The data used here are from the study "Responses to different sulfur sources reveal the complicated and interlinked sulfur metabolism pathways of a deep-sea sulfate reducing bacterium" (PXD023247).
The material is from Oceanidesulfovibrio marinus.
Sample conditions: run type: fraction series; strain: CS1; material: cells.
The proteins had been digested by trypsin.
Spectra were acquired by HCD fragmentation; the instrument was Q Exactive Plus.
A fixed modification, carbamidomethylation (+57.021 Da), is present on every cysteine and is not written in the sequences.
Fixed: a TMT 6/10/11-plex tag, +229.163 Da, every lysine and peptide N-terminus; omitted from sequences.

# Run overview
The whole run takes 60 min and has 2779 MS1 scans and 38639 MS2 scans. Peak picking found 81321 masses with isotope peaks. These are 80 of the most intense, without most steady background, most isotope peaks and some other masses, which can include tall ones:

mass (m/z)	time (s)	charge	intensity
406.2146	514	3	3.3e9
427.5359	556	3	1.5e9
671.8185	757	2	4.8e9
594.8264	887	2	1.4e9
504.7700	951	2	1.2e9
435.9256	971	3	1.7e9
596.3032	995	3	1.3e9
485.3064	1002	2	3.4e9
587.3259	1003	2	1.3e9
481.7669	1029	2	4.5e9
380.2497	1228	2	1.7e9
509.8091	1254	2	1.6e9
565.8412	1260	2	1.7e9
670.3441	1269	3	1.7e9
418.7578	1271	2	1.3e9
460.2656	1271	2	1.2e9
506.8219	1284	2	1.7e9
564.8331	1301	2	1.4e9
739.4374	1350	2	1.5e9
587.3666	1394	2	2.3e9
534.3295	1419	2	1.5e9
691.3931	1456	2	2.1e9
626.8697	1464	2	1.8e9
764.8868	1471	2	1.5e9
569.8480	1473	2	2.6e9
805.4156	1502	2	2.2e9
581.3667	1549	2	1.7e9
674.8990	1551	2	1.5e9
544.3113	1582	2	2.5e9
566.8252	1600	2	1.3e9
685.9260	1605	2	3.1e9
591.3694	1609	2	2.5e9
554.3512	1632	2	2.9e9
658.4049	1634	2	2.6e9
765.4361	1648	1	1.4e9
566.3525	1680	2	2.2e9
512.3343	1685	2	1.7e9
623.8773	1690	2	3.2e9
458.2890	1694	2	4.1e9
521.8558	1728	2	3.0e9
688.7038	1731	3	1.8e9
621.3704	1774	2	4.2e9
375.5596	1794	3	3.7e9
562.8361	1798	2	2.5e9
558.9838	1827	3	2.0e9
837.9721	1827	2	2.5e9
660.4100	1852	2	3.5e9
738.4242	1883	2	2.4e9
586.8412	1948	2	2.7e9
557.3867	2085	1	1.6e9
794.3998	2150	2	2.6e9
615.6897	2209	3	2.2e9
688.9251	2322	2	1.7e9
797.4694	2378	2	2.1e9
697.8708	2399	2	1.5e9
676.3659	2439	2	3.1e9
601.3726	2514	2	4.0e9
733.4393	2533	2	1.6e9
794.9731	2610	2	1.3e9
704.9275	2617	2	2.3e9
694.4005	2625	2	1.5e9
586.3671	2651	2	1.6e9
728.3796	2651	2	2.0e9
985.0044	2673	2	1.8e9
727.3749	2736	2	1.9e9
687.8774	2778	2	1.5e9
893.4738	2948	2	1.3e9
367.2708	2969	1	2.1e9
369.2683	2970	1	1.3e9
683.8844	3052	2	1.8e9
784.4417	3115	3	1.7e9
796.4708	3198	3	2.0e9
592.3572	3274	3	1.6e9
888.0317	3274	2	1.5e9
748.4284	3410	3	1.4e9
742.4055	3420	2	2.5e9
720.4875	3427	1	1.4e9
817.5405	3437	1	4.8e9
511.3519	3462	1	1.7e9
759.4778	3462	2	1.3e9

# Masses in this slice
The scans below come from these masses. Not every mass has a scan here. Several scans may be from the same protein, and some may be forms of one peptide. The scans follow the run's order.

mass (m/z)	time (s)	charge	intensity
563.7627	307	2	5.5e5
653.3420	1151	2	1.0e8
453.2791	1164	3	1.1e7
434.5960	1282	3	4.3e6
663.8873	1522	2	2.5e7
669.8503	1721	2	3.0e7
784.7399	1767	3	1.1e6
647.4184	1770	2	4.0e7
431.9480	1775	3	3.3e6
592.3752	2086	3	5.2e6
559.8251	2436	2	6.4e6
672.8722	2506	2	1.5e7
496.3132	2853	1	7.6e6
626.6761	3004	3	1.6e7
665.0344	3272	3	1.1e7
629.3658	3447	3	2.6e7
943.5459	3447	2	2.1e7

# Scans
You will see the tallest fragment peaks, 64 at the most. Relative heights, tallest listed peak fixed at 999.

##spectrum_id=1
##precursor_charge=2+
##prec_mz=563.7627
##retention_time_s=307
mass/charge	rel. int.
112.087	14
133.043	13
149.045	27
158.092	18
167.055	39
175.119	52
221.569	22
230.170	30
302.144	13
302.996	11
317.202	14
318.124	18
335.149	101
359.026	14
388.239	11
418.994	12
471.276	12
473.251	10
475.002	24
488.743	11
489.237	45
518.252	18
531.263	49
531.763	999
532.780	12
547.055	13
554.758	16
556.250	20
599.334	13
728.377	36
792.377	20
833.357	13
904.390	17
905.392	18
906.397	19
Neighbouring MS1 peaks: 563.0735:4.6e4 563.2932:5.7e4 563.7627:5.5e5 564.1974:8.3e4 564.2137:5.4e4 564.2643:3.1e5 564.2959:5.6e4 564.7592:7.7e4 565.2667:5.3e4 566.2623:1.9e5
Match: SAM[Oxidation]QECR
Reliability: 0.90
From: Glycosyltransferase family 4 protein (E8L03_13000, A0ABX6NGP7)
What each peak is: 112.087 immonium R-NH3 | 133.043 immonium C(cam) | 158.092 y(1)-NH3 | 175.119 y(1) | 230.170 tag ion | 317.202 b(1) | 318.124 y(2)-NH3 | 335.149 y(2) | 388.239 b(2) | 471.276 b(3)-CH4SO | 531.763 precursor-CH4SO^2+ | 554.758 precursor-H2O^2+ | 599.334 b(4)-CH4SO | 728.377 b(5)-CH4SO | 792.377 b(5)

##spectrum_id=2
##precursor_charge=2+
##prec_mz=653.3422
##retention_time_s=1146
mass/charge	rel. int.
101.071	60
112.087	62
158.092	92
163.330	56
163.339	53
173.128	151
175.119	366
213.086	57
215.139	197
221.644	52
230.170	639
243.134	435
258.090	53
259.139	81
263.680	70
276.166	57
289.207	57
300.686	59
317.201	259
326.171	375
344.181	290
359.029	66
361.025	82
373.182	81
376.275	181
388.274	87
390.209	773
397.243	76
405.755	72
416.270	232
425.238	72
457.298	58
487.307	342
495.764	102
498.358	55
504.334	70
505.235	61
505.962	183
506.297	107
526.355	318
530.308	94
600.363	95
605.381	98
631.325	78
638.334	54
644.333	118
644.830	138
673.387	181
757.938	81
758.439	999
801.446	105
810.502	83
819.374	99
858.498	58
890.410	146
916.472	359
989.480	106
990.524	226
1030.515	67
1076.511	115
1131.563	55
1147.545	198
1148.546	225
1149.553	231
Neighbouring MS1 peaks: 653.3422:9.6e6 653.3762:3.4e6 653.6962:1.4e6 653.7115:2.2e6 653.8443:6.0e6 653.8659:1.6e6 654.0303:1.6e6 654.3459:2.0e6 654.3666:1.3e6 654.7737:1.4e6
Match: SVAWQDNTR
Reliability: 0.99
From: Glycosyltransferase family 4 protein (E8L03_13000, A0ABX6NGP7)
What each peak is: 101.071 immonium Q | 112.087 immonium R-NH3 | 158.092 y(1)-NH3 | 175.119 y(1) | 230.170 tag ion | 259.139 y(2)-NH3 | 276.166 y(2) | 289.207 a(1) | 317.201 b(1) | 373.182 y(3)-NH3 | 388.274 a(2) | 390.209 y(3) | 416.270 b(2) | 487.307 b(3) | 505.235 y(4) | 644.333 precursor-H2O^2+ | 644.830 precursor-NH3^2+ | 673.387 b(4) | 801.446 b(5) | 819.374 y(6) | 890.410 y(7) | 916.472 b(6) | 989.480 y(8) | 1030.515 b(7) | 1131.563 b(8)

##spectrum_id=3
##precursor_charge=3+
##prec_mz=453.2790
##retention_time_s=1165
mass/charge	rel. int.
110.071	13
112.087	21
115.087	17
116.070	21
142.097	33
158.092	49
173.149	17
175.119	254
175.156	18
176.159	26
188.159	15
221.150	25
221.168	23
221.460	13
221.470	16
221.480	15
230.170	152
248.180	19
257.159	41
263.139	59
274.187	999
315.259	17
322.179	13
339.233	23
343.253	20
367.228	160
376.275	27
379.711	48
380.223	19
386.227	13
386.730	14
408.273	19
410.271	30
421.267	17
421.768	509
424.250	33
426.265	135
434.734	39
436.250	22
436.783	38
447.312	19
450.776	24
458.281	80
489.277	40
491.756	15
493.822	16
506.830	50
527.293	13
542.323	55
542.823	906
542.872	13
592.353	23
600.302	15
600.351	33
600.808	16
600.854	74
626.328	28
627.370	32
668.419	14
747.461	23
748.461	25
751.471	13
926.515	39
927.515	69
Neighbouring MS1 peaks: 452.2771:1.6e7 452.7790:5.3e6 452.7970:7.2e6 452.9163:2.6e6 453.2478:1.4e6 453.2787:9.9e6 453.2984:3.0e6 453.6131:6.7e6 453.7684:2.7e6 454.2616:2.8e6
Match: LDKGPDVR
Reliability: 0.80
Close rivals: anything else (confidence 0.20)
From: Glycogen debranching enzyme GlgX (glgX, A0A6P1ZEC9), if the peptide is right
What each peak is: 112.087 immonium R-NH3 | 158.092 y(1)-NH3 | 175.119 y(1) | 230.170 tag ion | 257.159 y(2)-NH3 | 274.187 y(2) | 315.259 a(1) | 343.253 b(1) | 408.273 b(3)^2+ | 436.783 b(4)^2+ | 450.776 y(6)^2+ | 458.281 b(2) | 542.823 b(6)^2+ | 592.353 b(7)^2+

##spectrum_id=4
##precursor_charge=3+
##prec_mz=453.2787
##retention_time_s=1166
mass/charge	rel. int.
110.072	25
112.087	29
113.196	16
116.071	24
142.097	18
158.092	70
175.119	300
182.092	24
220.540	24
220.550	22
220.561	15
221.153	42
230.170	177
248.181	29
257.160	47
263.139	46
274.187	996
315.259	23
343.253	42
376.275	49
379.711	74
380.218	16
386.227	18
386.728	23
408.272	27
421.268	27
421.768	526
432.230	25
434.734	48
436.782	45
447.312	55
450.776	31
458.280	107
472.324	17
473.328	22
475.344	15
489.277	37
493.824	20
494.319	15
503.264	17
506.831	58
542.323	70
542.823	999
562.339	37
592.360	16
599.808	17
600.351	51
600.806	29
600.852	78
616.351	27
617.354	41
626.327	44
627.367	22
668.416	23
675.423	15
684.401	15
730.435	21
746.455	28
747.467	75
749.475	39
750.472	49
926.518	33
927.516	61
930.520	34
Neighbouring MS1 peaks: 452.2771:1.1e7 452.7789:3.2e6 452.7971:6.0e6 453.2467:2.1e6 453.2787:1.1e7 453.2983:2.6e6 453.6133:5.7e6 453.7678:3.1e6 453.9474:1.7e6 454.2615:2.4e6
Match: LDKGPDVR
Reliability: 0.85
Close rivals: anything else (confidence 0.15)
From: Glycogen debranching enzyme GlgX (glgX, A0A6P1ZEC9)
What each peak is: 112.087 immonium R-NH3 | 158.092 y(1)-NH3 | 175.119 y(1) | 230.170 tag ion | 257.160 y(2)-NH3 | 263.139 y(5)-H2O^2+ | 274.187 y(2) | 315.259 a(1) | 343.253 b(1) | 408.272 b(3)^2+ | 436.782 b(4)^2+ | 450.776 y(6)^2+ | 458.280 b(2) | 542.823 b(6)^2+ | 592.360 b(7)^2+ | 627.367 internal-DKGP

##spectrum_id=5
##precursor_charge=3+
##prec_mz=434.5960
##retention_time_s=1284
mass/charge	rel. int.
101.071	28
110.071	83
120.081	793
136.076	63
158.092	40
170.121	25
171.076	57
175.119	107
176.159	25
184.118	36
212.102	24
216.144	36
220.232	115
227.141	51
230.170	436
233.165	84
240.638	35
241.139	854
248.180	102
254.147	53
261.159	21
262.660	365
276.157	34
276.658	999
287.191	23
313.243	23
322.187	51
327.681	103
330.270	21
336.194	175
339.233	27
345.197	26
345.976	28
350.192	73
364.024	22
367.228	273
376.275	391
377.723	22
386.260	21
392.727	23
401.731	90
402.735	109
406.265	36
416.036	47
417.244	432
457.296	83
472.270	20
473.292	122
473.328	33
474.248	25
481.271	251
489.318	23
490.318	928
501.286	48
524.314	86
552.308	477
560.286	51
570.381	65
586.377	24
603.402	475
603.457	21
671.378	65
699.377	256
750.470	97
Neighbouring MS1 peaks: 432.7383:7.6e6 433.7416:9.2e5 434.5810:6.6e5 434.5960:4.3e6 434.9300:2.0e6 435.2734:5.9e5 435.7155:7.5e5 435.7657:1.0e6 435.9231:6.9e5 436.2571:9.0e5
Match: HNAFLNK
Reliability: 0.99
From: Glycosyltransferase family 4 protein (E8L03_13000, A0ABX6NGP7)
What each peak is: 110.071 immonium H | 120.081 immonium F | 184.118 b(1)^2+ | 230.170 tag ion | 233.165 internal-FL-CO | 241.139 b(2)^2+ | 261.159 internal-FL | 276.658 b(3)^2+ | 339.233 a(1) | 350.192 b(4)^2+ | 367.228 b(1) | 376.275 y(1) | 473.292 y(2)-NH3 | 481.271 b(2) | 490.318 y(2) | 524.314 a(3) | 552.308 b(3) | 586.377 y(3)-NH3 | 603.402 y(3) | 671.378 a(4) | 699.377 b(4) | 750.470 y(4)

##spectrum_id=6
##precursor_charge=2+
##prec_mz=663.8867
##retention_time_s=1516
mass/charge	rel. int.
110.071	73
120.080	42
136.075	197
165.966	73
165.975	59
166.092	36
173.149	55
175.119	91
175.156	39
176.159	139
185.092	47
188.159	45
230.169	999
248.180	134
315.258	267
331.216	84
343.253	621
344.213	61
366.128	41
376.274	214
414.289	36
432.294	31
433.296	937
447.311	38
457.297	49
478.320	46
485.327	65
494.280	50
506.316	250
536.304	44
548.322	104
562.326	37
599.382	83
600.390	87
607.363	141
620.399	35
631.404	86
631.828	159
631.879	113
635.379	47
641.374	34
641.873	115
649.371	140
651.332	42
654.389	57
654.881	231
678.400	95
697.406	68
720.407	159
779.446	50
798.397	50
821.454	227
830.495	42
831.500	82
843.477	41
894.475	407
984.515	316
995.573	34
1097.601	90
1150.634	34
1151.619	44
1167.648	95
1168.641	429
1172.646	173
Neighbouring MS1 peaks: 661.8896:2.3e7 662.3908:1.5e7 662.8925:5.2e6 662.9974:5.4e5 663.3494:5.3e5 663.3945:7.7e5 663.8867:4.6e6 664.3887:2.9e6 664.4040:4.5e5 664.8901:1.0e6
Match: LYTATDGK
Reliability: 0.99
From: Cytochrome C (DQK91_17345, A0A6P1ZCN3)
What each peak is: 136.075 immonium Y | 230.169 tag ion | 315.258 a(1) | 343.253 b(1) | 376.274 y(1) | 433.296 y(2) | 478.320 a(2) | 506.316 b(2) | 548.322 y(3) | 607.363 b(3) | 649.371 y(4) | 654.881 precursor-H2O^2+ | 678.400 b(4) | 720.407 y(5) | 779.446 b(5) | 821.454 y(6) | 894.475 b(6) | 984.515 y(7)

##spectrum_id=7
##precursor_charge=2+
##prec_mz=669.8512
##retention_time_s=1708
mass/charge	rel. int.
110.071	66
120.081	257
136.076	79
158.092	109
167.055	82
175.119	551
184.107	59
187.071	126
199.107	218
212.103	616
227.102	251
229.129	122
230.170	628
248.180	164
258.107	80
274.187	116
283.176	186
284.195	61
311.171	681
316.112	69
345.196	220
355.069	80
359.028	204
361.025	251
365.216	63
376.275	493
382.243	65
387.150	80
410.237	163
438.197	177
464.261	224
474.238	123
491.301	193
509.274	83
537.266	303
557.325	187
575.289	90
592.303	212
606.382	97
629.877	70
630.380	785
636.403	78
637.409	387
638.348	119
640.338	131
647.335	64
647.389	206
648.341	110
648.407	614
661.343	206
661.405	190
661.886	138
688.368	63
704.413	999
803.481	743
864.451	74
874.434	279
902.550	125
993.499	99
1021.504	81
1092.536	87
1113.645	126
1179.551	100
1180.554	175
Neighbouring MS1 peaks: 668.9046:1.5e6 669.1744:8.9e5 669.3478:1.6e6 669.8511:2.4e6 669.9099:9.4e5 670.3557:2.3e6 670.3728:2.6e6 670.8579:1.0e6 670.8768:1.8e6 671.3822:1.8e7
Match: DETLGEFAAR at M+1
Reliability: 0.99
From: Glycogen debranching enzyme GlgX (glgX, A0A6P1ZEC9)
What each peak is: 120.081 immonium F | 158.092 y(1)-NH3 | 175.119 y(1) | 229.129 y(2)-NH3 | 230.170 tag ion | 345.196 b(1) | 464.261 y(4) | 474.238 b(2) | 575.289 b(3) | 688.368 b(4) | 864.451 y(8) | 874.434 b(6) | 993.499 y(9) | 1021.504 b(7) | 1092.536 b(8)

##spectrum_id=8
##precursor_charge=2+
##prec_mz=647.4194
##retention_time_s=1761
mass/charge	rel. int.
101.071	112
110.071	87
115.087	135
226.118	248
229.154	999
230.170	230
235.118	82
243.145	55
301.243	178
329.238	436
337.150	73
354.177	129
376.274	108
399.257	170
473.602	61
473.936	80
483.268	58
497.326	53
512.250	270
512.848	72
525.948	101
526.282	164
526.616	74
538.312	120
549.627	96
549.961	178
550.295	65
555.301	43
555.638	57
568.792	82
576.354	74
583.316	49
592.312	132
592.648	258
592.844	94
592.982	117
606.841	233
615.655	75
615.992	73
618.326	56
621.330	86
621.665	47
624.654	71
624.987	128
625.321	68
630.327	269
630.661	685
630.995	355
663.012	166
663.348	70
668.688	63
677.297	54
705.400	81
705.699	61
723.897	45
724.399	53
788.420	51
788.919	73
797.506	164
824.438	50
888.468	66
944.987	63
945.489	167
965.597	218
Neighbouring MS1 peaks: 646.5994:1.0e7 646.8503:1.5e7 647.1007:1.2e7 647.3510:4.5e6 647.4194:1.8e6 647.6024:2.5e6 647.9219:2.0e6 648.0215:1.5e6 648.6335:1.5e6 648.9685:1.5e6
Match: VPAPPVQK
Reliability: 0.75
Close rivals: anything else (confidence 0.25)
From: Heterodisulfide reductase subunit E (DQK91_02320, A0A6P1ZQN0), if the peptide is right
What each peak is: 101.071 immonium Q | 230.170 tag ion | 301.243 a(1) | 329.238 b(1) | 376.274 y(1) | 399.257 y(5)^2+ | 497.326 b(3) | 797.506 y(5) | 965.597 y(7)

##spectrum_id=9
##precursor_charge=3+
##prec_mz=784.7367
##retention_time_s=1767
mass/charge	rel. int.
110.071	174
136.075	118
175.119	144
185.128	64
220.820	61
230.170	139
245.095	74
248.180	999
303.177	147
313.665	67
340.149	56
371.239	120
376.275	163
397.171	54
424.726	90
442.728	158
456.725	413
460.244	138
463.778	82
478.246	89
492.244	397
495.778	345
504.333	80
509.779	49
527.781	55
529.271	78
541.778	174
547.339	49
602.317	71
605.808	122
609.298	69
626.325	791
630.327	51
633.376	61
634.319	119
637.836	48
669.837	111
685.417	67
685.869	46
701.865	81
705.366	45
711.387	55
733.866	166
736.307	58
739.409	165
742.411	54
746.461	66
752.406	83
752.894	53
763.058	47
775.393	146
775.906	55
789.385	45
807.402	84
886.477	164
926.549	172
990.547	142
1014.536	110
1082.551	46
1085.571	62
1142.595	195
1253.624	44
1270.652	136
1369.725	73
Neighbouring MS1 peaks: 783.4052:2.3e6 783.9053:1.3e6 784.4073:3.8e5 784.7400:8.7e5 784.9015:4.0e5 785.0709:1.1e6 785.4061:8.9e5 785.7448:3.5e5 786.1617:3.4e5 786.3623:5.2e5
Match: DDPVIQNAMPDGAPVENALR at M+1
Reliability: 0.50
Close rivals: anything else (confidence 0.50)
From: ABC transporter permease (E8L03_18685, A0ABX6NJJ3), if the peptide is right
What each peak is: 175.119 y(1) | 230.170 tag ion | 602.317 y(5) | 1082.551 b(8)

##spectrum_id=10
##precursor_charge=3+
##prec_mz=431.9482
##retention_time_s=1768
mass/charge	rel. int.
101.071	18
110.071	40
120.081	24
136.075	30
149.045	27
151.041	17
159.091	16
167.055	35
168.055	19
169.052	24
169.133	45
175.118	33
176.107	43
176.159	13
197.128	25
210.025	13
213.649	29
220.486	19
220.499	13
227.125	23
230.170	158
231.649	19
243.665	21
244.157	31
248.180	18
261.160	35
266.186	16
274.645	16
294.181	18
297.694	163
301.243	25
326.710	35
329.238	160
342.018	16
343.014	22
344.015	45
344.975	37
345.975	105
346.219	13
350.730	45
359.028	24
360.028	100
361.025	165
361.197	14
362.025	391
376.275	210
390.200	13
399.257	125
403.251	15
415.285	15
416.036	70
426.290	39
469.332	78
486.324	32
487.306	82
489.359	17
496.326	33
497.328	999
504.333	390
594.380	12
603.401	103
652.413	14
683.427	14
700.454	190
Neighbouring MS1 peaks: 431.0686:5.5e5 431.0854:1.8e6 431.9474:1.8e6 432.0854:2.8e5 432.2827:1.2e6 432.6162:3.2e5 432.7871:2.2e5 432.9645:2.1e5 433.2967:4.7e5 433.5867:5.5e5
Match: VPAPPVQK
Reliability: 0.99
From: Heterodisulfide reductase subunit E (DQK91_02320, A0A6P1ZQN0)
What each peak is: 101.071 immonium Q | 169.133 internal-PV-CO | 197.128 internal-PV | 230.170 tag ion | 244.157 y(2)-NH3^2+ | 294.181 internal-PPV | 301.243 a(1) | 329.238 b(1) | 350.730 y(4)^2+ | 376.275 y(1) | 399.257 y(5)^2+ | 426.290 b(2) | 469.332 a(3) | 486.324 y(2)-H2O | 487.306 y(2)-NH3 | 497.328 b(3) | 504.333 y(2) | 594.380 b(4) | 603.401 y(3) | 683.427 y(4)-NH3 | 700.454 y(4)

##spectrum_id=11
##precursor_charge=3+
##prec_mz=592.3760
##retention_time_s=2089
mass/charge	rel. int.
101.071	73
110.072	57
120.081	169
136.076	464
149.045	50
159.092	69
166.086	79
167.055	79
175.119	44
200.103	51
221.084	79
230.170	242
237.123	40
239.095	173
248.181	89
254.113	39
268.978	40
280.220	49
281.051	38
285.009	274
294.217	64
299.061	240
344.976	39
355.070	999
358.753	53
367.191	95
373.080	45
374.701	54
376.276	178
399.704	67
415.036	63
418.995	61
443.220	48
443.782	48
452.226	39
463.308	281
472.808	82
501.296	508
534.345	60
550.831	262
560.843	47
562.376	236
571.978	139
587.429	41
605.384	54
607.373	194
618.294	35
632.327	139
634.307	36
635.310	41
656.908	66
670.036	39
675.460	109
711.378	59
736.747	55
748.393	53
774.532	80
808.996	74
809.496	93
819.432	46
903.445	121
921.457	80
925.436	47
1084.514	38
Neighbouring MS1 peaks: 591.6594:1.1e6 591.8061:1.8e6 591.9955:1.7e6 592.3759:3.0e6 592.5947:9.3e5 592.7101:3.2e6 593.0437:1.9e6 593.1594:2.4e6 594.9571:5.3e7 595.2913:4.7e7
Match: KPAMDVIVSK
Reliability: 0.99
From: ABC transporter permease (DQK91_19550, A0A6P1ZBP9)
What each peak is: 230.170 tag ion | 294.217 b(1)^2+ | 376.276 y(1) | 443.782 b(4)^2+ | 463.308 y(2) | 501.296 b(5)^2+ | 550.831 b(6)^2+ | 562.376 y(3) | 587.429 b(1) | 607.373 b(7)^2+ | 656.908 b(8)^2+ | 675.460 y(4) | 774.532 y(5)

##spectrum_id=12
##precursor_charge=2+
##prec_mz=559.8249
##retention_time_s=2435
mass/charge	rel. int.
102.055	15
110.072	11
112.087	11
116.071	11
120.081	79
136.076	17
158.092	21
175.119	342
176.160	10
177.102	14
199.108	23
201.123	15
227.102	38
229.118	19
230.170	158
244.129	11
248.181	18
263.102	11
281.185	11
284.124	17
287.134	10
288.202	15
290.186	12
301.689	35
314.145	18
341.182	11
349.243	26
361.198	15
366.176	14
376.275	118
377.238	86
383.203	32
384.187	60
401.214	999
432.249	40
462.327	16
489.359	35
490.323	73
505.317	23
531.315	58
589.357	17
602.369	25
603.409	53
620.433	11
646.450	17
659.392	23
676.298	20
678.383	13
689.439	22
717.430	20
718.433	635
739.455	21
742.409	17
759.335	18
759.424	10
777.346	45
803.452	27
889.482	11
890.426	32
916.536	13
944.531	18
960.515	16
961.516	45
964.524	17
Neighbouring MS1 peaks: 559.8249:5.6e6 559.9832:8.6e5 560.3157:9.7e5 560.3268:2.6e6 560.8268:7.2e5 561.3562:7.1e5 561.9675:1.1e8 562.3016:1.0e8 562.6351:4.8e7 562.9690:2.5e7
Match: FLLDPER
Reliability: 0.90
From: Flagellar brake protein (DQK91_12635, A0A6P1ZF09)
What each peak is: 102.055 immonium E | 112.087 immonium R-NH3 | 120.081 immonium F | 158.092 y(1)-NH3 | 175.119 y(1) | 199.108 internal-PE-CO | 201.123 internal-LD-CO | 227.102 internal-PE | 229.118 internal-LD | 230.170 tag ion | 287.134 y(2)-NH3 | 349.243 a(1) | 377.238 b(1) | 383.203 y(3)-H2O | 384.187 y(3)-NH3 | 401.214 y(3) | 462.327 a(2) | 490.323 b(2) | 603.409 b(3) | 718.433 b(4) | 742.409 y(6) | 944.531 b(6)
Another precursor seems to contribute: M[Oxidation]IVVDITGPEK/3 at m/z 559.33, with 376.275 y(1) | 505.317 y(2) | 589.357 b(3) | 602.369 y(3) | 659.392 y(4) | 803.452 b(5) | 916.536 b(6)

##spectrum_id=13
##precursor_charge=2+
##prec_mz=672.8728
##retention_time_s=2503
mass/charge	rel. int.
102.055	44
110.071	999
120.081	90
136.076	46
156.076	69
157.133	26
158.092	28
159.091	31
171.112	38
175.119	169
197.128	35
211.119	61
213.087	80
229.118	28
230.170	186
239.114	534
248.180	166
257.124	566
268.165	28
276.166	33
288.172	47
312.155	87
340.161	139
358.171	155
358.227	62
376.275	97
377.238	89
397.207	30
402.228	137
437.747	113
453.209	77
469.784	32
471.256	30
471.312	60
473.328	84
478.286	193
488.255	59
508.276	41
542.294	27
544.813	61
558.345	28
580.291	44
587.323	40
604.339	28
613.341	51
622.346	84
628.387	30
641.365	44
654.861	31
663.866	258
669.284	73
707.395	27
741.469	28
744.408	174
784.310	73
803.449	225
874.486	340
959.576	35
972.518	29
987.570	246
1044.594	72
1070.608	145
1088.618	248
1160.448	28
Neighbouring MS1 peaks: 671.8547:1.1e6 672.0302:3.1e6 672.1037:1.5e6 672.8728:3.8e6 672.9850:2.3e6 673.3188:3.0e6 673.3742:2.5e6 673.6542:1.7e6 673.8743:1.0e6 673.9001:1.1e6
Match: FTPVEALTHT
Reliability: 0.99
From: ABC transporter permease (E8L03_18685, A0ABX6NJJ3)
What each peak is: 102.055 y(1)-H2O | 110.071 immonium H | 120.081 immonium F | 197.128 internal-PV | 229.118 internal-VE | 230.170 tag ion | 239.114 y(2)-H2O | 257.124 y(2) | 340.161 y(3)-H2O | 358.171 y(3) | 377.238 b(1) | 397.207 internal-PVEA | 471.256 y(4) | 478.286 b(2) | 542.294 y(5) | 604.339 b(9)-H2O^2+ | 613.341 b(9)^2+ | 663.866 precursor-H2O^2+ | 803.449 b(5) | 874.486 b(6) | 959.576 a(7) | 987.570 b(7) | 1070.608 b(8)-H2O | 1088.618 b(8)
Another precursor seems to contribute: GAISDALDNFDTDYDR/3 at m/z 672.99, with 175.119 y(1) | 358.227 b(2) | 453.209 y(3) | 471.312 b(3) | 558.345 b(4) | 669.284 y(5) | 744.408 b(6) | 784.310 y(6) | 972.518 b(8) | 1160.448 y(9)

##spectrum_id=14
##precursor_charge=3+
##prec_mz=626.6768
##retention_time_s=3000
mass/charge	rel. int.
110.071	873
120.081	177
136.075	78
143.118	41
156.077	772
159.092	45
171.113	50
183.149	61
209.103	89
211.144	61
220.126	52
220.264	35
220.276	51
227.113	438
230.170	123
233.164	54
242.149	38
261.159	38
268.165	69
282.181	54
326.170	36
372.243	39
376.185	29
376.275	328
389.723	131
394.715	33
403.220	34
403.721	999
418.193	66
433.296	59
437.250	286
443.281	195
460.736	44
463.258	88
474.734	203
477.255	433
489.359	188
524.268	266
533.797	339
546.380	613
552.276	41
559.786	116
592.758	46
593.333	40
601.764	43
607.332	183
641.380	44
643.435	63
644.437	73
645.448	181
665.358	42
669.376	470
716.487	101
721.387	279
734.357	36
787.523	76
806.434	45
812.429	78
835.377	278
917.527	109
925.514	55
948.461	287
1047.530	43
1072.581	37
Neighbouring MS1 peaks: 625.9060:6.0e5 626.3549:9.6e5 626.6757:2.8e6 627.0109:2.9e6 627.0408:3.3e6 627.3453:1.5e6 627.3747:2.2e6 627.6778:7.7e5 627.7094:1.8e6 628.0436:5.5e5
Match: AAAPEHFLFLDPIAH
Reliability: 0.99
From: Glycosyltransferase family 4 protein (E8L03_13000, A0ABX6NGP7)
What each peak is: 110.071 immonium H | 120.081 immonium F | 156.077 y(1) | 183.149 internal-PI-CO | 209.103 y(2)-H2O | 211.144 internal-PI | 227.113 y(2) | 230.170 tag ion | 233.164 internal-FL-CO | 261.159 internal-FL | 282.181 internal-PIA | 326.170 internal-LDP | 372.243 b(2) | 376.185 internal-FLD | 394.715 b(6)-H2O^2+ | 403.721 b(6)^2+ | 437.250 y(4) | 443.281 b(3) | 463.258 y(8)^2+ | 477.255 b(7)^2+ | 533.797 b(8)^2+ | 552.276 y(5) | 607.332 b(9)^2+ | 641.380 a(5) | 665.358 y(6) | 669.376 b(5) | 721.387 b(11)^2+ | 806.434 b(6) | 812.429 y(7) | 925.514 y(8) | 1072.581 y(9)

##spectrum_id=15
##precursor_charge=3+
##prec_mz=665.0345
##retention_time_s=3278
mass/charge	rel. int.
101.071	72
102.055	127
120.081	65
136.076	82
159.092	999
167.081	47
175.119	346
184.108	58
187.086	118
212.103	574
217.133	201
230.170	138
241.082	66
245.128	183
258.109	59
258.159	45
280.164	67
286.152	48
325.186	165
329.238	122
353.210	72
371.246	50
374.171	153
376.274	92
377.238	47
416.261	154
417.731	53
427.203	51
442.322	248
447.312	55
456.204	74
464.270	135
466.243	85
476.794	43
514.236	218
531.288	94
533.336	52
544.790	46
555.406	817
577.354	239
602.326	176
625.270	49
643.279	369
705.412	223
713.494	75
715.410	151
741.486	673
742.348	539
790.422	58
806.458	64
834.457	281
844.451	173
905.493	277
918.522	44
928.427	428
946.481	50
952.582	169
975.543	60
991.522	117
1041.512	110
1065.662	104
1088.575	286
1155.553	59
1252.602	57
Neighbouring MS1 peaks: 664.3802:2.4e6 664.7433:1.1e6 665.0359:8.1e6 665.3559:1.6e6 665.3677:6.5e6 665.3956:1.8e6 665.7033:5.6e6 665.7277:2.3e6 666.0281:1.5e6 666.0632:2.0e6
Match: VILWPNLWVESHDR
Reliability: 0.99
From: Glycosyltransferase family 4 protein (E8L03_13000, A0ABX6NGP7)
What each peak is: 102.055 immonium E | 159.092 immonium W | 175.119 y(1) | 184.108 internal-PN-CO | 212.103 internal-PN | 230.170 tag ion | 325.186 internal-PNL | 329.238 b(1) | 427.203 y(3) | 442.322 b(2) | 456.204 y(7)-NH3^2+ | 514.236 y(4) | 555.406 b(3) | 625.270 y(5)-H2O | 643.279 y(5) | 713.494 a(4) | 741.486 b(4) | 742.348 y(6) | 928.427 y(7) | 952.582 b(6) | 1041.512 y(8) | 1065.662 b(7) | 1155.553 y(9) | 1252.602 y(10)

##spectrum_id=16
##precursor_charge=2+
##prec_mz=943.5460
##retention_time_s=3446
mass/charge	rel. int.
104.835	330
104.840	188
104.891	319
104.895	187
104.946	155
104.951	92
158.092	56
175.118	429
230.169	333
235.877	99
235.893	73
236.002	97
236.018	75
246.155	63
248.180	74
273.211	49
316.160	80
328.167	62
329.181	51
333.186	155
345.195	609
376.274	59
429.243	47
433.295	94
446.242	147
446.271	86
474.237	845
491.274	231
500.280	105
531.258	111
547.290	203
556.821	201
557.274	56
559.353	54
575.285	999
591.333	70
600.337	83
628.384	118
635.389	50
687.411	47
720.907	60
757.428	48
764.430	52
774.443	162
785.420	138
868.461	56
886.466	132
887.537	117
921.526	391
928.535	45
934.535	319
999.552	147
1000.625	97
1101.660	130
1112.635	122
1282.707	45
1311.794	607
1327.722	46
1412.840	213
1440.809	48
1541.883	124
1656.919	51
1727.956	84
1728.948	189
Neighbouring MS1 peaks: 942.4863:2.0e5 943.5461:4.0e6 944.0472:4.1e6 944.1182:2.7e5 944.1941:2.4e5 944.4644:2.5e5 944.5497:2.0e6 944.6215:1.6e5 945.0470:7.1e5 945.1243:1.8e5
Match: DETPLTLLSQIISAR
Reliability: 0.99
From: Flagellar brake protein (DQK91_12635, A0A6P1ZF09)
What each peak is: 158.092 y(1)-NH3 | 175.118 y(1) | 230.169 tag ion | 246.155 y(2) | 316.160 y(3)-NH3 | 329.181 internal-LSQ | 333.186 y(3) | 345.195 b(1) | 429.243 y(4)-NH3 | 446.242 a(2) | 446.271 y(4) | 474.237 b(2) | 547.290 a(3) | 557.274 b(3)-H2O | 559.353 y(5) | 575.285 b(3) | 687.411 y(6) | 757.428 a(5) | 774.443 y(7) | 785.420 b(5) | 868.461 b(6)-H2O | 886.466 b(6) | 934.535 precursor-H2O^2+ | 999.552 b(7) | 1101.660 y(10) | 1112.635 b(8) | 1311.794 y(12) | 1327.722 b(10) | 1412.840 y(13) | 1440.809 b(11) | 1541.883 y(14)
Another precursor seems to contribute: GELVPDDITIPMVLETLETTGK/3 at m/z 943.86, with 376.274 y(1) | 433.295 y(2) | 628.384 b(4) | 635.389 y(4) | 764.430 y(5) | 1282.707 b(10)

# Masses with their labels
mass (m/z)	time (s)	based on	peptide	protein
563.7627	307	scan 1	SAM[Oxidation]QECR	Glycosyltransferase family 4 protein (A0ABX6NGP7)
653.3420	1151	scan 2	SVAWQDNTR	Glycosyltransferase family 4 protein (A0ABX6NGP7)
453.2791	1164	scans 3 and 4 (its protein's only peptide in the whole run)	LDKGPDVR	glgX (rests on one peptide)
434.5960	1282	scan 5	HNAFLNK	Glycosyltransferase family 4 protein (A0ABX6NGP7)
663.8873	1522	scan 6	LYTATDGK	Cytochrome C (A0A6P1ZCN3)
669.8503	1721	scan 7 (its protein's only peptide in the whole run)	DETLGEFAAR at M+1	glgX (rests on one peptide)
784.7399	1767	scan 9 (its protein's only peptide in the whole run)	DDPVIQNAMPDGAPVENALR at M+1 (only a guess)	ABC transporter permease (A0ABX6NJJ3), if the peptide is right (rests on one peptide)
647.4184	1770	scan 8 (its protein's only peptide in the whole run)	VPAPPVQK (uncertain)	Heterodisulfide reductase subunit E (A0A6P1ZQN0), if the peptide is right (rests on one peptide)
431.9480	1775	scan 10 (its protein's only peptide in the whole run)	VPAPPVQK	Heterodisulfide reductase subunit E (A0A6P1ZQN0) (rests on one peptide)
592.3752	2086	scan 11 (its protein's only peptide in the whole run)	KPAMDVIVSK	ABC transporter permease (A0A6P1ZBP9) (rests on one peptide)
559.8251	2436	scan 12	FLLDPER	Flagellar brake protein (A0A6P1ZF09)
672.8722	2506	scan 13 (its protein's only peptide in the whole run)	FTPVEALTHT	ABC transporter permease (A0ABX6NJJ3) (rests on one peptide)
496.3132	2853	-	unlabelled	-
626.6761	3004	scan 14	AAAPEHFLFLDPIAH	Glycosyltransferase family 4 protein (A0ABX6NGP7)
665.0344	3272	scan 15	VILWPNLWVESHDR	Glycosyltransferase family 4 protein (A0ABX6NGP7)
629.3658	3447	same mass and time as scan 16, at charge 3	DETPLTLLSQIISAR	Flagellar brake protein (A0A6P1ZF09)
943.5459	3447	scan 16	DETPLTLLSQIISAR	Flagellar brake protein (A0A6P1ZF09)

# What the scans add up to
- Scans 1, 2, 5, 14 and 15: 5 peptides of Glycosyltransferase family 4 protein (E8L03_13000, A0ABX6NGP7). These scans cover residues 13-19, 79-92, 122-130, 204-218 and 225-231 of its 326 residues.
- Scans 4 and 7: 2 peptides of Glycogen debranching enzyme GlgX (glgX, A0A6P1ZEC9). These scans cover residues 114-121 and 417-426 of its 700 residues. Scan 3 may belong here too.
- Scans 12 and 16: 2 peptides of Flagellar brake protein (DQK91_12635, A0A6P1ZF09). These scans cover residues 162-176 and 188-194 of its 217 residues.